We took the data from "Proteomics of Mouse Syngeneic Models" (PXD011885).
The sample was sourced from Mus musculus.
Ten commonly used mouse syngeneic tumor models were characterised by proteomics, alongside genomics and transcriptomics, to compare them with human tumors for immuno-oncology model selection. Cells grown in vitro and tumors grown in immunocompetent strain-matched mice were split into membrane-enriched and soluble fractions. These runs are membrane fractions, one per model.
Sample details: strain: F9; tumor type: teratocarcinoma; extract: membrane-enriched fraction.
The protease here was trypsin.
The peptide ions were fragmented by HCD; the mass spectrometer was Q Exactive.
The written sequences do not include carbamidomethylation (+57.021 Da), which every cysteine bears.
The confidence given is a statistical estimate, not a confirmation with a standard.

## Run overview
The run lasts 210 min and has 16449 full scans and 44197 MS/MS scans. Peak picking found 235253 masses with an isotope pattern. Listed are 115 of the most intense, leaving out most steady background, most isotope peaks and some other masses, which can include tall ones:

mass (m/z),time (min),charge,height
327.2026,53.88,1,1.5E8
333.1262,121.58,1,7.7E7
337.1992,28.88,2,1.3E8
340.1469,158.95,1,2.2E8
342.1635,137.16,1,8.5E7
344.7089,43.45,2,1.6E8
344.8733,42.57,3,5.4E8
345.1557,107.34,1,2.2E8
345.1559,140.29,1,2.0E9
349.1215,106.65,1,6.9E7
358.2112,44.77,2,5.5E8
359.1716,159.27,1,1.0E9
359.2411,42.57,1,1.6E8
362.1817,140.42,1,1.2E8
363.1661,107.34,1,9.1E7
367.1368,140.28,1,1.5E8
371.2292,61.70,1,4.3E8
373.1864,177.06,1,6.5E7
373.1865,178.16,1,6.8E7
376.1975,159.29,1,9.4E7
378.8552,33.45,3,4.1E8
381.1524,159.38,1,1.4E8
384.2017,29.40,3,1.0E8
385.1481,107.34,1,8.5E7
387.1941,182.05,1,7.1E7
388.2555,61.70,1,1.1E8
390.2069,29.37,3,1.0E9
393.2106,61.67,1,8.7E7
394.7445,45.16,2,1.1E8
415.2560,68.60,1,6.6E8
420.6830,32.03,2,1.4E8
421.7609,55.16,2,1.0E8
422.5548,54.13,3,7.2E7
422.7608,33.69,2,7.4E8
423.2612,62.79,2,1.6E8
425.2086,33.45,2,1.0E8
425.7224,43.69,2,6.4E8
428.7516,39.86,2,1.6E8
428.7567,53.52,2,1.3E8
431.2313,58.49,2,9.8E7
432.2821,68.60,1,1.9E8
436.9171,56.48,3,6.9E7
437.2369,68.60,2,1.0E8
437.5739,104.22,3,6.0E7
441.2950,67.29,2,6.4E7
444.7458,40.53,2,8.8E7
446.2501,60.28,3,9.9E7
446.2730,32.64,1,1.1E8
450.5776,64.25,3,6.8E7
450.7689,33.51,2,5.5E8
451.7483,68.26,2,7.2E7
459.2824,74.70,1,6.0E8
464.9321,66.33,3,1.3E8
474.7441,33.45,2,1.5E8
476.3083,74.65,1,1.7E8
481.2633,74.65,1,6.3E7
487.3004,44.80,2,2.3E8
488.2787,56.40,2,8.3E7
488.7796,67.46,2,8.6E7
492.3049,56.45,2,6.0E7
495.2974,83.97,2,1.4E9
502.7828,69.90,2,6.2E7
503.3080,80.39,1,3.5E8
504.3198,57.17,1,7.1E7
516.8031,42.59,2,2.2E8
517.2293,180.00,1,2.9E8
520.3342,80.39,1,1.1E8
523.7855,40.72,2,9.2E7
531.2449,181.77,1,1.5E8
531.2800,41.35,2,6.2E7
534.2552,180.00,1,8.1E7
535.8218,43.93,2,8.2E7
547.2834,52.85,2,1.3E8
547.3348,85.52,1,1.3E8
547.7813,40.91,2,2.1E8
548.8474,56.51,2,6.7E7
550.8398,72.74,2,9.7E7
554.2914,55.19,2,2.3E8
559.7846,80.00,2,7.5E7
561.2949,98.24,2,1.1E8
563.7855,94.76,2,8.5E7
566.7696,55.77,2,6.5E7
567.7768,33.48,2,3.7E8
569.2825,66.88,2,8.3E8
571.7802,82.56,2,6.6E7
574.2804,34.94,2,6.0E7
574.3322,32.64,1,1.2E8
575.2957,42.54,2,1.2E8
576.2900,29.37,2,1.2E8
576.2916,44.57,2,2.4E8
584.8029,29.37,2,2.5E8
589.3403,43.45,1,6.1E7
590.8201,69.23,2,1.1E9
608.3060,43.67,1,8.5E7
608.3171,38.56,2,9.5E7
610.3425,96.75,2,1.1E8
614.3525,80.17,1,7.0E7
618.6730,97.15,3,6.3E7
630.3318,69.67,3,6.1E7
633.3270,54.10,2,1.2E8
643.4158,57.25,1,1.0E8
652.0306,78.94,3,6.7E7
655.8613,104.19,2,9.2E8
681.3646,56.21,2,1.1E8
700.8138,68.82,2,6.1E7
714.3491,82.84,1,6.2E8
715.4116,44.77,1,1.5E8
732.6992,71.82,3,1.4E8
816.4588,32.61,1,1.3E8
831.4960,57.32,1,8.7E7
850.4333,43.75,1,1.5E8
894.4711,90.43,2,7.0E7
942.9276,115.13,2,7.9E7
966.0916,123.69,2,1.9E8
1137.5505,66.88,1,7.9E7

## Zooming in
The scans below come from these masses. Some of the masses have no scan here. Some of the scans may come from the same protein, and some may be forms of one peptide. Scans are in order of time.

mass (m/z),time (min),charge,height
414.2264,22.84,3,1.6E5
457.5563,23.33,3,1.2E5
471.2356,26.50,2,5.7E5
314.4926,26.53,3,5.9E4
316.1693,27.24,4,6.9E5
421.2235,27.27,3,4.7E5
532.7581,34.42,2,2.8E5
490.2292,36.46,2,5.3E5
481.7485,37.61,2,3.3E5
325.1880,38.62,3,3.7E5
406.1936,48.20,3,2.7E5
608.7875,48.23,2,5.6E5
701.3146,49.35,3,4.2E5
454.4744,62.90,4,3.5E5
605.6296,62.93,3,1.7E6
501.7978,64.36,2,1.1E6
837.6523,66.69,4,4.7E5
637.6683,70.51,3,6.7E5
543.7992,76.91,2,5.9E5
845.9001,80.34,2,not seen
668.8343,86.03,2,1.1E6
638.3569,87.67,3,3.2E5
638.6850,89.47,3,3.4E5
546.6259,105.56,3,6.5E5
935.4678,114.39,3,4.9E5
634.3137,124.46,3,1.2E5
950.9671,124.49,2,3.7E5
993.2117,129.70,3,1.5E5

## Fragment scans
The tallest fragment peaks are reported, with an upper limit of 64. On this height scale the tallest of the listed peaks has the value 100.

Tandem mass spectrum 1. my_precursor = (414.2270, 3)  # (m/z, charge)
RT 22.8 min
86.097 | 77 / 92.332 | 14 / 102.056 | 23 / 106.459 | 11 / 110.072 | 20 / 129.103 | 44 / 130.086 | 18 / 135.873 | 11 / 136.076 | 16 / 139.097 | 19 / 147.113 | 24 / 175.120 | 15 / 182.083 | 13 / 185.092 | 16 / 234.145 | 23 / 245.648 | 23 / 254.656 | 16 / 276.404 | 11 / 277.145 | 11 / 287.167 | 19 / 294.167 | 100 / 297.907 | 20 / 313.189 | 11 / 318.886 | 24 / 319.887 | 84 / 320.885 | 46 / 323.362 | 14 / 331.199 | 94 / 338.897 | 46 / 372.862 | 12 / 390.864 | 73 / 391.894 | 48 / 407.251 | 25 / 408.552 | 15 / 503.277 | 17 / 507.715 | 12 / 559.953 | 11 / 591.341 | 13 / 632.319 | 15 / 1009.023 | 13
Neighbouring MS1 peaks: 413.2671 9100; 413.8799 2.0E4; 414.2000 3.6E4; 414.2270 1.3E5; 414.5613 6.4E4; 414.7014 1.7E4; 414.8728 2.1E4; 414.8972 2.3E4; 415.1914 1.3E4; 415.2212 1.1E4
Assigned peaks: 294.167 b2+, 331.199 y3+, 86.097 immonium L/I, 129.103 y1-H2O+, 407.251 b3+, 147.113 y1+, 245.648 b4-H2O++, 234.145 y2+, 102.056 immonium E, 110.072 immonium H, 130.086 y1-NH3+, 503.277 y5+, 185.092 int PS, 254.656 b4++, 632.319 y6+, 408.552 precursor-NH3+++, 591.341 b5-H2O+, 313.189 y3-H2O+, 277.145 b2-NH3+
Match: RHLTTEATPSK (0.99)

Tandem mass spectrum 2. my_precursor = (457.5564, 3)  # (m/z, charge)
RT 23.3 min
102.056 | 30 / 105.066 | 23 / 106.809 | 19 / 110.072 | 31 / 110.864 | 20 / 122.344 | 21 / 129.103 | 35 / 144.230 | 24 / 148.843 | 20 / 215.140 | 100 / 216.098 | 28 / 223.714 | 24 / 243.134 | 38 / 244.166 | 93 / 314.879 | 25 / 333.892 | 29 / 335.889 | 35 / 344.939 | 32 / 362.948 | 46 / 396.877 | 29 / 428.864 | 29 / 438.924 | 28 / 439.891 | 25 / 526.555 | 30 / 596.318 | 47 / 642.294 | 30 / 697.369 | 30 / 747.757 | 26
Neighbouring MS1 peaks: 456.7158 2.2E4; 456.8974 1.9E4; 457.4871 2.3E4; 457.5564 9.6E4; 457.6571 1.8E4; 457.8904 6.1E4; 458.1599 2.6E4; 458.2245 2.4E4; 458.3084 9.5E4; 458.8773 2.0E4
Assigned peaks: 215.140 a2+, 244.166 y2+, 596.318 y6+, 243.134 b2+, 129.103 y1-H2O+, 110.072 immonium H, 102.056 immonium E, 697.369 y7+, 216.098 int GTG
Match: LESQSETGTGHPK (0.90)

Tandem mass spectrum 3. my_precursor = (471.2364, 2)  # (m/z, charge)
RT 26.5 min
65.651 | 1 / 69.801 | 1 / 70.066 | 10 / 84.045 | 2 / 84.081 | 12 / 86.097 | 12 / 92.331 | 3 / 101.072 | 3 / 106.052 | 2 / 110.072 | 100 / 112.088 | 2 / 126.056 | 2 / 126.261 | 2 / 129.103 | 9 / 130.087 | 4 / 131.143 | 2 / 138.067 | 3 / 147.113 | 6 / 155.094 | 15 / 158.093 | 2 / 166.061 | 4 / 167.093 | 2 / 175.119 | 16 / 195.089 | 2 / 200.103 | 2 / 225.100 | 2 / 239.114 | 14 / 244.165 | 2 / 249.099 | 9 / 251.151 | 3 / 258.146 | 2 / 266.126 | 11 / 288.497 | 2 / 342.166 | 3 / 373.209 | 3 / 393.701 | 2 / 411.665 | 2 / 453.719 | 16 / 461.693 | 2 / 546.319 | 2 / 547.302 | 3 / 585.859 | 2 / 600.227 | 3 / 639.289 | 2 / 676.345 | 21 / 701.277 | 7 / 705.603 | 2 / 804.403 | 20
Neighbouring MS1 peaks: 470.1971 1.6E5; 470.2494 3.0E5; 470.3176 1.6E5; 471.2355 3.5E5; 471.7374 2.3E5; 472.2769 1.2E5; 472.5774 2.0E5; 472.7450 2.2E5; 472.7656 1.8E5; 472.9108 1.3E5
Assigned peaks: 110.072 immonium H, 676.345 y5+, 804.403 y6+, 175.119 y1+, 86.097 immonium L/I, 266.126 b2+, 249.099 b2-NH3+, 547.302 y4+, 101.072 immonium Q, 84.045 immonium E-H2O, 393.701 y6-H2O++, 158.093 y1-NH3+, 639.289 b5+, 112.088 immonium R-NH3
Match: HQEMLQR (0.99)

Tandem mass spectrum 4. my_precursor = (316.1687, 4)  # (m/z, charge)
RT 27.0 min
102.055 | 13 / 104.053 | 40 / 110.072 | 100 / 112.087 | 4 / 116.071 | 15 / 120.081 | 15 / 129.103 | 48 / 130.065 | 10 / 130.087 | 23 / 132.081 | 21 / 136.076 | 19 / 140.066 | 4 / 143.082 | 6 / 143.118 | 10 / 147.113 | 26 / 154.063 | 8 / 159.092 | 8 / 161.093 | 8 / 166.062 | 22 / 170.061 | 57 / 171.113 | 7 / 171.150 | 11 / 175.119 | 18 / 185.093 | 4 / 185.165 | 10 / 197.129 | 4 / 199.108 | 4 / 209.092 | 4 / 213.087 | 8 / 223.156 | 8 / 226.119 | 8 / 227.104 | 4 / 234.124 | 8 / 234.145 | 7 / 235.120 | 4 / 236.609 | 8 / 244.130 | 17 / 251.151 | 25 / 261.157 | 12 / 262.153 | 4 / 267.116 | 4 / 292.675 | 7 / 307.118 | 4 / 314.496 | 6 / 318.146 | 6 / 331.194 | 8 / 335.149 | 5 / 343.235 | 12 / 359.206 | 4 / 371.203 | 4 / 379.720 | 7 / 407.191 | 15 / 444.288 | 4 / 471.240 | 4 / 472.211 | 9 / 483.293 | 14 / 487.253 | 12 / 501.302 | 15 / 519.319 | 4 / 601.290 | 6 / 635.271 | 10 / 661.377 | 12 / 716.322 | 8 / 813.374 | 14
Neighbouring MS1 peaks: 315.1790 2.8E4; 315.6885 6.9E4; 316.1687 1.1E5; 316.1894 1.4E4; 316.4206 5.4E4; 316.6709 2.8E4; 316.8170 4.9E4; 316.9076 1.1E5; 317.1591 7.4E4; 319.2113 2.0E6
Assigned peaks: 110.072 immonium H, 129.103 y1-H2O+, 147.113 y1+, 130.087 y1-NH3+, 407.191 y7++, 813.374 y7+, 102.055 immonium E, 171.150 a2+, 716.322 y6+, 234.145 y2+, 601.290 y5+, 371.203 y3+
Match: VVLHPDTEHSK (0.90)

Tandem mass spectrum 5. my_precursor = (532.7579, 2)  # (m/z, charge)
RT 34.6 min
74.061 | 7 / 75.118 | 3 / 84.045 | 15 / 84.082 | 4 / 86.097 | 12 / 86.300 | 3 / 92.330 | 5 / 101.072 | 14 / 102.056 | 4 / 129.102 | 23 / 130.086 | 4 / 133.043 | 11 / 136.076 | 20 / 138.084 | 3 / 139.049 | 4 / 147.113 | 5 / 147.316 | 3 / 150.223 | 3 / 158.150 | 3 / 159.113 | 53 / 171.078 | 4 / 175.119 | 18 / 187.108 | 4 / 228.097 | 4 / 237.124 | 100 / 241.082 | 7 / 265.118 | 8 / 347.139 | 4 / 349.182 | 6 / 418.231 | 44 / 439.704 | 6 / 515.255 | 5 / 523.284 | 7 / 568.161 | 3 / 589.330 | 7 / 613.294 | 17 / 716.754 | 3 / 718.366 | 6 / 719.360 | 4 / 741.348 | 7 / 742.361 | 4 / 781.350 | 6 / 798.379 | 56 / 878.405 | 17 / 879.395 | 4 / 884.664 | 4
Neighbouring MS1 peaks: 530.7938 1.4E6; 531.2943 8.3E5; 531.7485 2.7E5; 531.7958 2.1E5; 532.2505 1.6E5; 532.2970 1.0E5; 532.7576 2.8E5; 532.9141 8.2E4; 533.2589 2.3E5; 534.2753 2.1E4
Assigned peaks: 159.113 a2+, 129.102 y1-H2O+, 878.405 y8+, 84.045 immonium E-H2O, 86.097 immonium L/I, 133.043 immonium C(cam), 589.330 y6+, 439.704 y8++, 718.366 y7+, 147.113 y1+, 102.056 immonium E, 84.082 immonium K-NH3, 130.086 y1-NH3+, 187.108 b2+, 347.139 b3+
Match: SVCEGSNALK (0.90)

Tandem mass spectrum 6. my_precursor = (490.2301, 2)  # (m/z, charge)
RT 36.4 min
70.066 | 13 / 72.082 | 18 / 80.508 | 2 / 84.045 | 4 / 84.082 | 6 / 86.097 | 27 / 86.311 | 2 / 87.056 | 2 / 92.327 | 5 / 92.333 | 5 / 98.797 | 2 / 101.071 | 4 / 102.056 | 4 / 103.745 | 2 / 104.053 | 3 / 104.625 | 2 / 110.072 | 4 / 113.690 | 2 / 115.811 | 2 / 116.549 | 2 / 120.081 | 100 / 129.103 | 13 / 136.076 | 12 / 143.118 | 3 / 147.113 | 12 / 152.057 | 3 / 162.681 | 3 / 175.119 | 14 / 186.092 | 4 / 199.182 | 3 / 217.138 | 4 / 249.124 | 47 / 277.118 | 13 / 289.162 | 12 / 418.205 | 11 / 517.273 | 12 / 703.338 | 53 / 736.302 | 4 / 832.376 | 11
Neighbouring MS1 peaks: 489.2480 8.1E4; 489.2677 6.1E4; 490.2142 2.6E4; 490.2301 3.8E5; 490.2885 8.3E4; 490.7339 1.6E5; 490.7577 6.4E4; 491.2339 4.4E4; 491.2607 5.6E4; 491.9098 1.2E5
Assigned peaks: 120.081 immonium F, 703.338 y6+, 249.124 a2+, 72.082 immonium V, 175.119 y1+, 277.118 b2+, 289.162 y2+, 517.273 y4+, 418.205 y3+, 832.376 y7+, 102.056 immonium E, 84.045 immonium E-H2O, 87.056 immonium N
Match: FEGEVENR (0.99)

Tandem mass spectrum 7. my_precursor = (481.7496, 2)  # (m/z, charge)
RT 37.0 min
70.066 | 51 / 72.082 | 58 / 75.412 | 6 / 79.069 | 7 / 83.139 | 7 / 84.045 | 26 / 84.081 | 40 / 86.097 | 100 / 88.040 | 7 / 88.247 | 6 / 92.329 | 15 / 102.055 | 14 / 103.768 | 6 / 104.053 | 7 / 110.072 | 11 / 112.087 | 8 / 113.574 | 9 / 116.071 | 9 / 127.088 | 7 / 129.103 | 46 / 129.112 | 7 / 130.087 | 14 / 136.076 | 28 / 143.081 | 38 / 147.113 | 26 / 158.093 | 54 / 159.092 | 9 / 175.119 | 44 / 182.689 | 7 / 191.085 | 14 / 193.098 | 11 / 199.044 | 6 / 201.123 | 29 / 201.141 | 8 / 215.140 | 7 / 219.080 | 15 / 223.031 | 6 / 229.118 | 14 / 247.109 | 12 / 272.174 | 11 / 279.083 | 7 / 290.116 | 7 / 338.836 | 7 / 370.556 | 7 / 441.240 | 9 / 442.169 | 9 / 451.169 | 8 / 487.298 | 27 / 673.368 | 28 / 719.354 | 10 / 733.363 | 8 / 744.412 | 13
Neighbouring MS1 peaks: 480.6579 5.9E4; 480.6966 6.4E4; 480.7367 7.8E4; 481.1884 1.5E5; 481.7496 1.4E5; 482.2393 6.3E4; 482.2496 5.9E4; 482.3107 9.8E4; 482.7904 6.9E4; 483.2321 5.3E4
Assigned peaks: 158.093 y1-NH3+, 70.066 immonium P, 175.119 y1+, 84.081 immonium K-NH3, 673.368 y5+, 487.298 y4+, 219.080 b2+, 191.085 a2+, 744.412 y6+, 272.174 y2+, 159.092 immonium W, 112.087 immonium R-NH3, 129.112 immonium R, 290.116 b3+, 104.053 immonium M
Match: SMAWSKPR (0.95)

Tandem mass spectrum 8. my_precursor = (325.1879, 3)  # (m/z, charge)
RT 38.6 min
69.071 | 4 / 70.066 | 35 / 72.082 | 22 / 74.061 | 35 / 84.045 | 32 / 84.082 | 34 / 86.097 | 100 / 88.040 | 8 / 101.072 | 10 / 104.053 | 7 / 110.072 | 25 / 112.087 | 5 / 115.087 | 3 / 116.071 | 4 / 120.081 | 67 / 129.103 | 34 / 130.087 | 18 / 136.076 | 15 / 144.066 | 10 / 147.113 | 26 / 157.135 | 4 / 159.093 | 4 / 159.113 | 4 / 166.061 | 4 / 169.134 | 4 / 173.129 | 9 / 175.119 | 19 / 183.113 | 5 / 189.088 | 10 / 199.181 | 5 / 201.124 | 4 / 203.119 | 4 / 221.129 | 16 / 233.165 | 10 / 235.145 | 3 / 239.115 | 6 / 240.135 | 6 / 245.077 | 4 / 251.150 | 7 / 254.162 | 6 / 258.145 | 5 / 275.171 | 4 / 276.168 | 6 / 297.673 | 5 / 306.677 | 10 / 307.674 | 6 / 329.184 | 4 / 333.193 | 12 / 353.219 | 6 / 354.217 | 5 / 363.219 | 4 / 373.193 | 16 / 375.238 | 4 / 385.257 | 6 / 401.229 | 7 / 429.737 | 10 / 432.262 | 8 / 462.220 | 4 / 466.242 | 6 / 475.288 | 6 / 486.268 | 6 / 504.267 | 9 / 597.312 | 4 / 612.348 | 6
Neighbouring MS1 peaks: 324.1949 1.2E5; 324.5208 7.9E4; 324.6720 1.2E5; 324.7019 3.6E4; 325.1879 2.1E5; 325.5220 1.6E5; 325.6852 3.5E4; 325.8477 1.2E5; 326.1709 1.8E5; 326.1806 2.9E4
Assigned peaks: 86.097 immonium L/I, 120.081 immonium F, 74.061 y1++, 84.082 immonium K-NH3, 129.103 y1-H2O+, 84.045 immonium Q-NH3, 147.113 y1+, 110.072 immonium H, 72.082 immonium V, 130.087 y1-NH3+, 221.129 a2+, 306.677 y5++, 101.072 immonium Q, 173.129 int TV-CO, 251.150 int LH, 239.115 int HT, 466.242 int HTVQ, 612.348 y5+, 475.288 y4+, 258.145 y2-NH3+, 297.673 y5-H2O++, 354.217 y6-H2O++, 183.113 int TV-H2O, 329.184 int TVQ, 363.219 y6++, 201.124 int TV, 275.171 y2+
Match: TFLHTVQK (0.99)

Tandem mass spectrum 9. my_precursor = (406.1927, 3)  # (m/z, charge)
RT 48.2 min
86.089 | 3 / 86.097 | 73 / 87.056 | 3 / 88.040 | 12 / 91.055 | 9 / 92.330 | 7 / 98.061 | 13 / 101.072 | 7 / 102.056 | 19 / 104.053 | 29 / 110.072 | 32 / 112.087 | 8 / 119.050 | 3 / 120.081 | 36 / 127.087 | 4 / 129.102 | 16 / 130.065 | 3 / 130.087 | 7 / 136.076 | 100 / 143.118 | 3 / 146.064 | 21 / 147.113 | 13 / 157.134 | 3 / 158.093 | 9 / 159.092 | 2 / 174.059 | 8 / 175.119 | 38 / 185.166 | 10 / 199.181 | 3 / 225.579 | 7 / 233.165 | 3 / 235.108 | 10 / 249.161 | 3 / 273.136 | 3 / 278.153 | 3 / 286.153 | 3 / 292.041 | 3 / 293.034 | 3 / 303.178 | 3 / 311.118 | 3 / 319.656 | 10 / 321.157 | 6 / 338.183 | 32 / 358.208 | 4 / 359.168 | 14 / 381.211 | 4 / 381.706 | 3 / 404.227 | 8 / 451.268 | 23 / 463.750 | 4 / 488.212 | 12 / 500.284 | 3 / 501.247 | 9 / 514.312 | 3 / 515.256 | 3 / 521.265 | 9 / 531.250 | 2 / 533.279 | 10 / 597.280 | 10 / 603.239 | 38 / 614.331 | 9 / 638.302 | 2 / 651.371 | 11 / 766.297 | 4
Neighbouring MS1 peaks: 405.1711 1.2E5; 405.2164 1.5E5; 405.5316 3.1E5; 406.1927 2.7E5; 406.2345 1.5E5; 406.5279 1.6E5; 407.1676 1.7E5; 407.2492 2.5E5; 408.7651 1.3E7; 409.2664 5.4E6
Assigned peaks: 136.076 immonium Y, 86.097 immonium L/I, 175.119 y1+, 603.239 b5+, 338.183 y2+, 451.268 y3+, 102.056 immonium E, 359.168 b3+, 488.212 b4+, 88.040 immonium D, 614.331 y4+, 158.093 y1-NH3+, 112.087 immonium R-NH3, 321.157 y2-NH3+, 766.297 b6+
Match: RSDEDYLYR (0.99)

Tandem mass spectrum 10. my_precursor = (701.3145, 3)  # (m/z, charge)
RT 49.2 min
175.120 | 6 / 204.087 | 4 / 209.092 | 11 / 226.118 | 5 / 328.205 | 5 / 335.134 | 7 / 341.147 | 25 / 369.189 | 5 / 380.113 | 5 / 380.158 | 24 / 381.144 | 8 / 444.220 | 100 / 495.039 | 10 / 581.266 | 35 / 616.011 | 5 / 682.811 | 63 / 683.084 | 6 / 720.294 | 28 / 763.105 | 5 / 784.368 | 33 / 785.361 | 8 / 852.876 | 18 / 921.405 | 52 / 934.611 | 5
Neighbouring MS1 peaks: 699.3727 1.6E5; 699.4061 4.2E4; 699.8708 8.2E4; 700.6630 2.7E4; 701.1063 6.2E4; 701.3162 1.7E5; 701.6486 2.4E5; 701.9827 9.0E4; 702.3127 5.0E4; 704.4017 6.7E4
Assigned peaks: 444.220 y4+, 682.811 y13++, 581.266 int PRDPD, 784.368 y8+, 720.294 b8-H2O+, 341.147 int DPGA, 380.158 b4-H2O+, 852.876 y17++, 209.092 b2-NH3+, 381.144 b4-NH3+, 175.120 y1+, 226.118 b2+, 369.189 int DPR
Match: QPGDPGADPRDPDPGADPGDR (0.90)

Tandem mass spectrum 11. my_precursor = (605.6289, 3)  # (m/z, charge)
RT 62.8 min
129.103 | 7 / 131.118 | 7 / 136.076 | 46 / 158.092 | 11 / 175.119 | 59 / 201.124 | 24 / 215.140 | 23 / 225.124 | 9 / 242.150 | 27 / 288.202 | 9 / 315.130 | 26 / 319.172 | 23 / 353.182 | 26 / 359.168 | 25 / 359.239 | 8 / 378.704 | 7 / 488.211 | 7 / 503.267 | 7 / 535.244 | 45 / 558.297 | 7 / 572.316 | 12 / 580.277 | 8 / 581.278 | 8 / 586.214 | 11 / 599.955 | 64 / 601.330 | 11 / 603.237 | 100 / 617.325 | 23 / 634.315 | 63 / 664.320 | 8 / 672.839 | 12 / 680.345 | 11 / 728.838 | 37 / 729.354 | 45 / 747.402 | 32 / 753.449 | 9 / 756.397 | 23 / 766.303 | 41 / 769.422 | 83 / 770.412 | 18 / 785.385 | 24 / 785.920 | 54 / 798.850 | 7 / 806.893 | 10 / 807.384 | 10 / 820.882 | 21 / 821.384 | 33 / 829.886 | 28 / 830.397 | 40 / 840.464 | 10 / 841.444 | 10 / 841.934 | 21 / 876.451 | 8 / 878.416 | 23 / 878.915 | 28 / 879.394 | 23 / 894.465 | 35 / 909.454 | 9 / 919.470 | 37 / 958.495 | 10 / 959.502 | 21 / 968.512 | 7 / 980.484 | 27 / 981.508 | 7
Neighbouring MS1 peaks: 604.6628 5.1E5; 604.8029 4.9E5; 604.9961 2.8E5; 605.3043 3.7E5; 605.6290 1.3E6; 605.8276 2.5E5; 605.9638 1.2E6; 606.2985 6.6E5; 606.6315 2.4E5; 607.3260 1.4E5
Compared with scan 9, this peptide measures about 598.31 Da heavier. The peaks in common include scan 9's b3+, b4+, b5+, b6+ and y1+.
Assigned peaks: 603.237 b5+, 599.955 precursor-NH3+++, 175.119 y1+, 136.076 immonium Y, 766.303 b6+, 919.470 y7-NH3+, 821.384 b13++ M+1, 829.886 y13++, 359.168 b3+, 879.394 b7+, 617.325 y5+, 756.397 y6-NH3+, 820.882 b13++, 158.092 y1-NH3+, 586.214 b5-NH3+, 359.239 y3+, 378.704 y6-NH3++, 488.211 b4+
Match: RSDEDYLYREELAR (0.99)

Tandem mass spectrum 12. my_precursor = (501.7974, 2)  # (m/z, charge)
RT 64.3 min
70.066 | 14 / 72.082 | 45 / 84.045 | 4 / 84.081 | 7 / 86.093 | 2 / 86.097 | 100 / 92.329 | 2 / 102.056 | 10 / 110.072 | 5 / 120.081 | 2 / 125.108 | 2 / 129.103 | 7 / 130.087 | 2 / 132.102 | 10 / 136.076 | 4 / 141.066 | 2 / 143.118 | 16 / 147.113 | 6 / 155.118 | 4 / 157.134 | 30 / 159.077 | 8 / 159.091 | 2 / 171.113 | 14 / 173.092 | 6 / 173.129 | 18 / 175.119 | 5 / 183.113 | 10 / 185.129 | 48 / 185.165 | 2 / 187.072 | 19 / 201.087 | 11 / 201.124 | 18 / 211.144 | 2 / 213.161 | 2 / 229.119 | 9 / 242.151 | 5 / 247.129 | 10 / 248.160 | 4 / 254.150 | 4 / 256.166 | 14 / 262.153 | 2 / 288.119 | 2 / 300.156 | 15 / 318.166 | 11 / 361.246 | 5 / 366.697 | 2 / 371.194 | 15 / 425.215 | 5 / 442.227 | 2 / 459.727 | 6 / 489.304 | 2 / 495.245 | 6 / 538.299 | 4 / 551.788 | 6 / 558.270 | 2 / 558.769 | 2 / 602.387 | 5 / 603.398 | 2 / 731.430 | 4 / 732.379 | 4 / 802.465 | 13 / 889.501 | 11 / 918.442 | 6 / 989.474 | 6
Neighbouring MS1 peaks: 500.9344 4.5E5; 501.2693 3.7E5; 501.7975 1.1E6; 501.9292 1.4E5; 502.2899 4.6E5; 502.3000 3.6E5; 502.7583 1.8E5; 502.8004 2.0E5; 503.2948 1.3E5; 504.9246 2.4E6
Assigned peaks: 86.097 immonium L/I, 201.124 b2+, 173.129 a2+, 371.194 int ELQ, 802.465 y7+, 889.501 y8+, 102.056 immonium E, 183.113 b2-H2O+, 84.081 immonium K-NH3, 129.103 y1-H2O+, 147.113 y1+, 361.246 y3+, 602.387 y5+, 731.430 y6+, 84.045 immonium E-H2O, 254.150 b3-H2O+, 248.160 y2+, 130.087 y1-NH3+, 442.227 int AELQ, 489.304 y4+, 288.119 int SAE
Match: LSAELQLTK (0.99)
Probably mixed in: VAEVLAGEGHLYSR (3+, m/z 500.93): 171.113 b2+, 175.119 y1+, 262.153 y2+, 300.156 b3+, 425.215 y3+, 538.299 y4+, 732.379 y6+, 918.442 y8+

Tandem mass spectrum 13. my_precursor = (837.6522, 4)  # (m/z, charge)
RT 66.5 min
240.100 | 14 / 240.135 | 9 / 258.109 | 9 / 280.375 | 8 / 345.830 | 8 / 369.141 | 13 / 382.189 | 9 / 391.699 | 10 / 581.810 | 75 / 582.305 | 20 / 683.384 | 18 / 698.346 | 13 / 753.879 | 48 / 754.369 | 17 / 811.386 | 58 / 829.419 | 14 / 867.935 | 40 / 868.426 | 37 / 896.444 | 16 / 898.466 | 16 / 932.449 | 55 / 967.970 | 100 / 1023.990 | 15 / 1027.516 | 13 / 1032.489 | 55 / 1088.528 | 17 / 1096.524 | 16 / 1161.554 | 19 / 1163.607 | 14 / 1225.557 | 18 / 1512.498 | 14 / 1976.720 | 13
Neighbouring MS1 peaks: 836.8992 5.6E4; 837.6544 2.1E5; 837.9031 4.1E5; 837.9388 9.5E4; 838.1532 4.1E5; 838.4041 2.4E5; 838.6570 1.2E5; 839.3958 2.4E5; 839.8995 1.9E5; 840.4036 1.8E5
Assigned peaks: 967.970 y17++, 581.810 y10++, 811.386 y14++, 1032.489 y18++, 932.449 y16++, 753.879 y13++, 867.935 y15++, 1225.557 y21++, 683.384 y6+, 898.466 b10+, 1096.524 y19++, 1023.990 y18-NH3++, 240.100 int EQ-H2O, 698.346 b8+, 1027.516 b11+, 240.135 b3+, 258.109 int EQ
Match: PAAAGQTTTVEEQEAELDQTDGHREPPQSVR (0.90)

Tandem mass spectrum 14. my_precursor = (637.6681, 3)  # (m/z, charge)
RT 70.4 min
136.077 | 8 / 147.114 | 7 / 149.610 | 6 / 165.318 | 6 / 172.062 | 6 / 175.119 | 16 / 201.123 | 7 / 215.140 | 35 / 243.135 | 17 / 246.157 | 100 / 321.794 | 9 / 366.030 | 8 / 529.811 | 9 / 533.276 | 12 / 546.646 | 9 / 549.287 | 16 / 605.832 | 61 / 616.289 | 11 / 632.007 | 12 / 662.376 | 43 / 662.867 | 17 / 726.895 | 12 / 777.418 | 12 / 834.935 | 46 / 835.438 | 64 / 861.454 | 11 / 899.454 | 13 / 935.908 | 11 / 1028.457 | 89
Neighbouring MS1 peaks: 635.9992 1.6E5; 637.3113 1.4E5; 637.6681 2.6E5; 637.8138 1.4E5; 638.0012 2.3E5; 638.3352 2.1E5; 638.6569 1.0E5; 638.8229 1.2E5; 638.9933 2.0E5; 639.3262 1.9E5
Assigned peaks: 835.438 y15++ M+1, 605.832 y11++, 834.935 y15++, 662.376 y12++, 215.140 a2+, 243.135 b2+, 549.287 y10++, 175.119 y1+, 899.454 y16++, 726.895 y13++, 777.418 y14++, 201.123 int IS
Match: IEDTEIISPVAERPGER (0.99)

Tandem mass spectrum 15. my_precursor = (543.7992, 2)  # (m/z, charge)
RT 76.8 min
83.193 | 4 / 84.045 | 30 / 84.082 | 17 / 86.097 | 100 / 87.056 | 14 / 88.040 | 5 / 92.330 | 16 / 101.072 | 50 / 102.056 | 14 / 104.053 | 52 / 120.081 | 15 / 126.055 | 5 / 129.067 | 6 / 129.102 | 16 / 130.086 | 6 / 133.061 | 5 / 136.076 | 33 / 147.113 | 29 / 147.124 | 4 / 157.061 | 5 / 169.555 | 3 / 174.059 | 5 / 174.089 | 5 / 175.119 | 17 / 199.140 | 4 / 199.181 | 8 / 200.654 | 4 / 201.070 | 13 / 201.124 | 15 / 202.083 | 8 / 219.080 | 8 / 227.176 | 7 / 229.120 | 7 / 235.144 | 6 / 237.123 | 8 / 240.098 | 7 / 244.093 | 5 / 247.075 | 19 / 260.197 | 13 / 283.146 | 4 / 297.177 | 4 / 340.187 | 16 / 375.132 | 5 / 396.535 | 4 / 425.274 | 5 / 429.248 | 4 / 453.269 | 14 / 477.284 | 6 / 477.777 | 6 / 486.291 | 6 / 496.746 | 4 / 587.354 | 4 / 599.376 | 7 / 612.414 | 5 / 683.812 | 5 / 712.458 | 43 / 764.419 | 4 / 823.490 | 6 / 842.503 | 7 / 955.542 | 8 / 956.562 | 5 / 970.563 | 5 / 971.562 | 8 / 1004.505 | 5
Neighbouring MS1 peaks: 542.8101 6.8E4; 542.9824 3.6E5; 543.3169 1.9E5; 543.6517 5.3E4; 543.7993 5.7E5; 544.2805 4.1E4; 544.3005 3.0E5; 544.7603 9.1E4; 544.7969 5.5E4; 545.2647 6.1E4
Assigned peaks: 86.097 immonium L/I, 104.053 immonium M, 101.072 immonium Q, 712.458 y6+, 84.045 immonium E-H2O, 147.113 y1+, 247.075 b2+, 84.082 immonium K-NH3, 340.187 int PEL, 129.102 y1-H2O+, 102.056 immonium E, 453.269 int PELI, 260.197 y2+, 955.542 y8+, 219.080 a2+, 823.490 y7-NH3+, 130.086 y1-NH3+, 375.132 b3+, 88.040 immonium D
Match: MDQPELILK (0.99)

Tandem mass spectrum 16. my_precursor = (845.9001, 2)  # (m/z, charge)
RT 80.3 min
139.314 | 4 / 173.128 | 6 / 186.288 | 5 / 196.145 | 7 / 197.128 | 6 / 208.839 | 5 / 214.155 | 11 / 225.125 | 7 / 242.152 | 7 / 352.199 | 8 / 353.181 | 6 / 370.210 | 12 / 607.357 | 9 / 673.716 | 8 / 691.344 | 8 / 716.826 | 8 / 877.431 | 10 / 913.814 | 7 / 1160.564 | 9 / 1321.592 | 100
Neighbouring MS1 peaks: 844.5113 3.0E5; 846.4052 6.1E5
Assigned peaks: 1321.592 y11+, 370.210 b3+, 214.155 a2+, 607.357 y5+, 352.199 b3-H2O+, 716.826 y12-NH3++, 225.125 b2-NH3+, 242.152 b2+, 353.181 b3-NH3+
Match: QLQPDEEEDYLGVR (0.60); or none of these (0.40)

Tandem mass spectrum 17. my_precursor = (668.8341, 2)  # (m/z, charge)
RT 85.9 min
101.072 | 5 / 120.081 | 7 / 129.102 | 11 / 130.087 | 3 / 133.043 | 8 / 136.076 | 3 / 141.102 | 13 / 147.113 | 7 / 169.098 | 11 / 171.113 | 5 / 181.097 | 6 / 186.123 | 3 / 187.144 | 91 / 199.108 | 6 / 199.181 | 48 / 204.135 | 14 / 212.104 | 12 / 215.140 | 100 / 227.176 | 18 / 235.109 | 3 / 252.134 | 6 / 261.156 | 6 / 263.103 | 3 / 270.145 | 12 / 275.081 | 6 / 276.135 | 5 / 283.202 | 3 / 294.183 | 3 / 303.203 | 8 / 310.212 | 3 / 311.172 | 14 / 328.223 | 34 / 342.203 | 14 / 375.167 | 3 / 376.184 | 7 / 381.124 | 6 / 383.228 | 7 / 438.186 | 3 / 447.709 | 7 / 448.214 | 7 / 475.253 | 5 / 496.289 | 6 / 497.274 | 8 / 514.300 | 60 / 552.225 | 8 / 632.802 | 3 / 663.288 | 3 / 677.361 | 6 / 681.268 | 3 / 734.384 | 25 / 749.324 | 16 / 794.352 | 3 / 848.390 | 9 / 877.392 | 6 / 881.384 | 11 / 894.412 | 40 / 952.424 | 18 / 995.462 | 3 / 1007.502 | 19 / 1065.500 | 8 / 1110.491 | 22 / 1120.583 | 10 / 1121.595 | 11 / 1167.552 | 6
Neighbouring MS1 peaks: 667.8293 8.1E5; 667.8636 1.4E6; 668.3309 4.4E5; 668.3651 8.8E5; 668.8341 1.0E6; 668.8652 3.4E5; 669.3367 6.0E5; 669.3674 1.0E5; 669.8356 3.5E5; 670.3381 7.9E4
Assigned peaks: 199.181 a2+, 1110.491 y9+, 227.176 b2+, 749.324 y6+, 342.203 b3+, 129.102 y1-H2O+, 848.390 y7+, 133.043 immonium C(cam), 376.184 y3+, 120.081 immonium F, 147.113 y1+, 261.156 y2+, 475.253 y4+, 995.462 y8+, 375.167 y6++, 130.087 y1-NH3+
Match: LLDFVCNVDNK (0.99)

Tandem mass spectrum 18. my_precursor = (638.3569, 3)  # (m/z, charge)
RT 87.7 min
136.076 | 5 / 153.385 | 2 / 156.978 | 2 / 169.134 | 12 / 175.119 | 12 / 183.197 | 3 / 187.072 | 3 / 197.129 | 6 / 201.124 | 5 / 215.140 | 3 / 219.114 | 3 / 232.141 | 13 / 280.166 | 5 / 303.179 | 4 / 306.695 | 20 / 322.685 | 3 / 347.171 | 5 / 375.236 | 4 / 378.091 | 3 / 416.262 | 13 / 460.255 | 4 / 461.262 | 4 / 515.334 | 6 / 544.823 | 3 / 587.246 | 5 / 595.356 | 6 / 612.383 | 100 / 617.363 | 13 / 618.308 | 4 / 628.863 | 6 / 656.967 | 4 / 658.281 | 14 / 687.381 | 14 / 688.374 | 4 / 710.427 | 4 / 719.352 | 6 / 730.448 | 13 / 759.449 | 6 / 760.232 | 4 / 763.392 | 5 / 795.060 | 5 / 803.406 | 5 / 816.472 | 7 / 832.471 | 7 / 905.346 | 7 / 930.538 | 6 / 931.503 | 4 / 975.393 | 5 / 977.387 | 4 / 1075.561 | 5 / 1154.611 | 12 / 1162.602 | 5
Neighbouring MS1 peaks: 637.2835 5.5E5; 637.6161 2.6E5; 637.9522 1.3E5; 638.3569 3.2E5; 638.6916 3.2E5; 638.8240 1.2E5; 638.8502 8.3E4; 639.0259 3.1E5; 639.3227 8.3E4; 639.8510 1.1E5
Assigned peaks: 612.383 y5+, 306.695 y5++, 416.262 y3+, 169.134 int PV-CO, 1154.611 b11+, 175.119 y1+, 816.472 y7+, 197.129 int PV, 759.449 y6+, 515.334 y4+, 595.356 y5-NH3+, 201.124 int VT, 303.179 y2+, 215.140 int TI
Match: SKPVTIVEENGFPVLQR (0.90)

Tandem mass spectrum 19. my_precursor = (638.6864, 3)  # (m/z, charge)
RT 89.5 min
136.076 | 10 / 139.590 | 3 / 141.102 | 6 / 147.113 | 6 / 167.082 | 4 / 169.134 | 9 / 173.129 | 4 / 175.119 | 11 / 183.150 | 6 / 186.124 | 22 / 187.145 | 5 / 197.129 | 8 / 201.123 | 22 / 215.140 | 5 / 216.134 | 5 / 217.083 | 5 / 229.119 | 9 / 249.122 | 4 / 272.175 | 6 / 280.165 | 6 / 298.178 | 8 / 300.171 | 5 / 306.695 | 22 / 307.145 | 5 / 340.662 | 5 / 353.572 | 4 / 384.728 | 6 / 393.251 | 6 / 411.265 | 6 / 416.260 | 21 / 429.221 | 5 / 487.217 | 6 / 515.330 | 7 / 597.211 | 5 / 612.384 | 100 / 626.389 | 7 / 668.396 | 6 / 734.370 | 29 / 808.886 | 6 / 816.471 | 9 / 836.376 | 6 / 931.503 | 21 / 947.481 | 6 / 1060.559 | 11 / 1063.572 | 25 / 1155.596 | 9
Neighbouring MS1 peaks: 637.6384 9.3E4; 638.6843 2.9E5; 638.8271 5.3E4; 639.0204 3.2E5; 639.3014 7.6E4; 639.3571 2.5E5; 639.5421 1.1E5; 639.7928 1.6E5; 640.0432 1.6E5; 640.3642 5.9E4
Relative to scan 18, this peptide measures about 0.99 Da heavier. The peaks in common include scan 18's y1+, y3+, y4+, y5+, y5++ and y7+. Shifted by that mass: that scan's b11+ to 1155.596.
Assigned peaks: 612.384 y5+, 201.123 int VT, 306.695 y5++, 931.503 y8+, 416.260 y3+, 1060.559 y9+, 175.119 y1+, 169.134 int PV-CO, 816.471 y7+, 229.119 int VE, 1155.596 b11+, 298.178 y5-NH3++, 197.129 int PV, 626.389 b6+, 515.330 y4+, 215.140 int TI, 216.134 b2+, 187.145 int TI-CO, 173.129 int VT-CO
Match: SKPVTIVEEN[Deamidated]GFPVLQR (0.99)

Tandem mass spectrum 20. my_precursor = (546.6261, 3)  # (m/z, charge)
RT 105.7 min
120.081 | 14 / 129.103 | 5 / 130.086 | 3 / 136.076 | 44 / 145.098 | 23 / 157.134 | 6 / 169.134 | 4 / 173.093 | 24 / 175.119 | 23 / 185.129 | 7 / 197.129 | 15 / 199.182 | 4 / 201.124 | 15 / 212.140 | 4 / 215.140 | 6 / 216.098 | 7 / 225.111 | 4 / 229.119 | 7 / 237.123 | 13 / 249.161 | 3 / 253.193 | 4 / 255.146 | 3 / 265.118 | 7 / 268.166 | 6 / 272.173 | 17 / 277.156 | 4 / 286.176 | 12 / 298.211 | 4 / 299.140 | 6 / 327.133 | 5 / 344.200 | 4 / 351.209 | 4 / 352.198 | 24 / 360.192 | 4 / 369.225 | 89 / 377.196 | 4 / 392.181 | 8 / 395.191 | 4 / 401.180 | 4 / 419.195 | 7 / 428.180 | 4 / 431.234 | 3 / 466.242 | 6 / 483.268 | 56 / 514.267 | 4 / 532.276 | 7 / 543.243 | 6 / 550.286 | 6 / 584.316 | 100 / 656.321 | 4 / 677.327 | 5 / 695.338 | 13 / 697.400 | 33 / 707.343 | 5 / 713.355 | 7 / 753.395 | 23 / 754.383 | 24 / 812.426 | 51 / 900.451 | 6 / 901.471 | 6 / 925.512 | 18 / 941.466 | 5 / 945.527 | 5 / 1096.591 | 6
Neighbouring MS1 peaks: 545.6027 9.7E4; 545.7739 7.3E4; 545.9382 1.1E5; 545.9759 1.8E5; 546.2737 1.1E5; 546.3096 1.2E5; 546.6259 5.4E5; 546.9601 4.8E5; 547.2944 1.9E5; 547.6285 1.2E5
Assigned peaks: 584.316 y5+, 369.225 y3+, 483.268 y4+, 812.426 y7+, 136.076 immonium Y, 697.400 y6+, 352.198 y3-NH3+, 173.093 b2+, 145.098 a2+, 175.119 y1+, 925.512 y8+, 272.173 y2+, 201.124 int LD-CO, 197.129 int LT-H2O, 237.123 int TY-CO, 695.338 b6-H2O+, 286.176 b3+, 392.181 int YLD, 216.098 int TN, 532.276 b5-H2O+, 265.118 int TY, 229.119 int LD, 185.129 int AL, 713.355 b6+, 466.242 y4-NH3+, 157.134 int AL-CO, 299.140 int YY-CO, 268.166 b3-H2O+, 215.140 int LT, 550.286 b5+, 941.466 b8+, 327.133 int YY, 428.180 int TYY, 277.156 int YL, 255.146 y2-NH3+, 249.161 int YL-CO
Match: TALTYYLDITNPPR (0.99)

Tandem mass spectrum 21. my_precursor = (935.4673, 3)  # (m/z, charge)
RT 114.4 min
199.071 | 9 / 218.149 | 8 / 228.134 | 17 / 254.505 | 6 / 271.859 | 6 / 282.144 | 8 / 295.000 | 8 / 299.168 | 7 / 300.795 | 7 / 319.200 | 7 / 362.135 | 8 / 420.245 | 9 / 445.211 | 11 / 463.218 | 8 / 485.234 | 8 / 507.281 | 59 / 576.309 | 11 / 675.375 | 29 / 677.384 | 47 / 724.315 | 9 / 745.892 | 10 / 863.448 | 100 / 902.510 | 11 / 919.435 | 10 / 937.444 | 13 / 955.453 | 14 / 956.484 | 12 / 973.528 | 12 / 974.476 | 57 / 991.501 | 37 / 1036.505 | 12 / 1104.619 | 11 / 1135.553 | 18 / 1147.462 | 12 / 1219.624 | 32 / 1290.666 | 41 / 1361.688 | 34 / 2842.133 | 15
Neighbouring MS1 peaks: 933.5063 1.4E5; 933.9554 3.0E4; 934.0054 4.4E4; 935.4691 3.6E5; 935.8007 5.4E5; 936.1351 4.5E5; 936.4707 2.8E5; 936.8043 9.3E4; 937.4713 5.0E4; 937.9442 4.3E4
Assigned peaks: none
Match: none found

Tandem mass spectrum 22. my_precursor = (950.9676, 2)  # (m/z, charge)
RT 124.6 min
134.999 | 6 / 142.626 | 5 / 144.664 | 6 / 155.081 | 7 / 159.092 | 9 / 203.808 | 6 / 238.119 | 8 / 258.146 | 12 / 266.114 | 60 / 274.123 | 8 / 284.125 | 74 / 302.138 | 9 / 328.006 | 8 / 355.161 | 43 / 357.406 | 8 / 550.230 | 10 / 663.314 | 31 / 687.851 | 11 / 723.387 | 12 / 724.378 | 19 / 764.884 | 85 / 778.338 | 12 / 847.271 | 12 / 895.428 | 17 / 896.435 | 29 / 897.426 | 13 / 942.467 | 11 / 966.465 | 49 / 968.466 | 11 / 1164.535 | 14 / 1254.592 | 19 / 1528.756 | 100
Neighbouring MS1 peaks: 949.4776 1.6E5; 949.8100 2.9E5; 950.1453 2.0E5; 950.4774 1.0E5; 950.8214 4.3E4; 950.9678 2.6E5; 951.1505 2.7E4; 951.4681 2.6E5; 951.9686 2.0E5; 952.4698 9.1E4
Assigned peaks: 1528.756 y13+, 764.884 y13++, 284.125 b3-H2O+, 355.161 b4-H2O+, 663.314 y5+, 1164.535 y9+, 897.426 b9+, 258.146 y2-NH3+, 778.338 y6+, 687.851 y11++, 550.230 y4+, 302.138 b3+, 274.123 int IC, 155.081 int PG
Match: [Acetyl]-GTTAPGPICLLDLCDQK (0.99)

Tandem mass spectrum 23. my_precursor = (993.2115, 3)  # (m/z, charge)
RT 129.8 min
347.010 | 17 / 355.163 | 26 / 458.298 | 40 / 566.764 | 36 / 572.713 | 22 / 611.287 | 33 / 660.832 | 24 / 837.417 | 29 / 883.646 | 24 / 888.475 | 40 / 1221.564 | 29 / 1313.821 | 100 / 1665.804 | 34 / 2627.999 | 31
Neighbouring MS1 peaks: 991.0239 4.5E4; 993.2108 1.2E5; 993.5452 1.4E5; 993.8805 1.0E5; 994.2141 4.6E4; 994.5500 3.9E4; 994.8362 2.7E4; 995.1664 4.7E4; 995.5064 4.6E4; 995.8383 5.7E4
Assigned peaks: 1313.821 y12+, 458.298 y4+, 566.764 b11-H2O++, 611.287 b12++, 837.417 b8+, 1221.564 b12+, 355.163 b4-H2O+, 660.832 b13++
Match: [Acetyl]-SAATIVHDPSEAVALCPALGLYLKPITK (0.60); or none of these (0.40)

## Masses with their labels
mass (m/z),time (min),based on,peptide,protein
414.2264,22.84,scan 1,RHLTTEATPSK,Lifr
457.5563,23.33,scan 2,LESQSETGTGHPK,Piezo1
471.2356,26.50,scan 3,HQEMLQR,Incenp
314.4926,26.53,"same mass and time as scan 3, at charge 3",HQEMLQR,Incenp
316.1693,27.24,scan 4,VVLHPDTEHSK,Rbm28
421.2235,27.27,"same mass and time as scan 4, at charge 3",VVLHPDTEHSK,Rbm28
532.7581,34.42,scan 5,SVCEGSNALK,Lifr
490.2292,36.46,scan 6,FEGEVENR,Akap17a
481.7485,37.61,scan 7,SMAWSKPR,Timm23
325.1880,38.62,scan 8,TFLHTVQK,Incenp
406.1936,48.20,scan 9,RSDEDYLYR,Por
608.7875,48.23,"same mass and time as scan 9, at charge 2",RSDEDYLYR,Por
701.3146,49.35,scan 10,QPGDPGADPRDPDPGADPGDR,Akap17a
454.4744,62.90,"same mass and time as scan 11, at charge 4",RSDEDYLYREELAR,Por
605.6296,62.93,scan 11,RSDEDYLYREELAR,Por
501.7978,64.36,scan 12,LSAELQLTK,Incenp
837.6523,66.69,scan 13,PAAAGQTTTVEEQEAELDQTDGHREPPQSVR,Incenp
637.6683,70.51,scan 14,IEDTEIISPVAERPGER,Lifr
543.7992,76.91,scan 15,MDQPELILK,Tyw1
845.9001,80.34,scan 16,QLQPDEEEDYLGVR (uncertain),"Piezo1, if the peptide is right"
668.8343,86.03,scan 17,LLDFVCNVDNK,Incenp
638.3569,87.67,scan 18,SKPVTIVEENGFPVLQR,Incenp
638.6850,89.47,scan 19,SKPVTIVEEN[Deamidated]GFPVLQR,Incenp
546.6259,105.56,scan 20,TALTYYLDITNPPR,Por
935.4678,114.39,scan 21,unassigned,-
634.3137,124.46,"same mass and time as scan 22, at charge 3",[Acetyl]-GTTAPGPICLLDLCDQK,Incenp
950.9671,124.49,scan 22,[Acetyl]-GTTAPGPICLLDLCDQK,Incenp
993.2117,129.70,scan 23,[Acetyl]-SAATIVHDPSEAVALCPALGLYLKPITK (uncertain),"Akap17a, if the peptide is right"

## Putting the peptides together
- Scans 1, 5 and 14: 3 peptides of Leukemia inhibitory factor receptor (Lifr, P42703). These scans cover residues 522-532, 882-891 and 915-931 of its 1092 residues.
- Scans 3, 8, 12, 13, 17, 18, 19 and 22: 7 peptides of Inner centromere protein (Incenp, Q9WU62). These scans cover residues 2-29, 103-119, 165-173, 393-423, 468-475 and 634-640 of its 880 residues.
- Scans 6 and 10: 2 peptides of A-kinase anchoring protein 17A (Akap17a, A0AAA9WW07). These scans cover residues 81-88 and 502-522 of its 717 residues. Scan 23 may belong here too.
- Scans 9, 11 and 20: 3 peptides of NADPH--cytochrome P450 reductase (Por, P37040). These scans cover residues 369-382 and 568-581 of its 678 residues.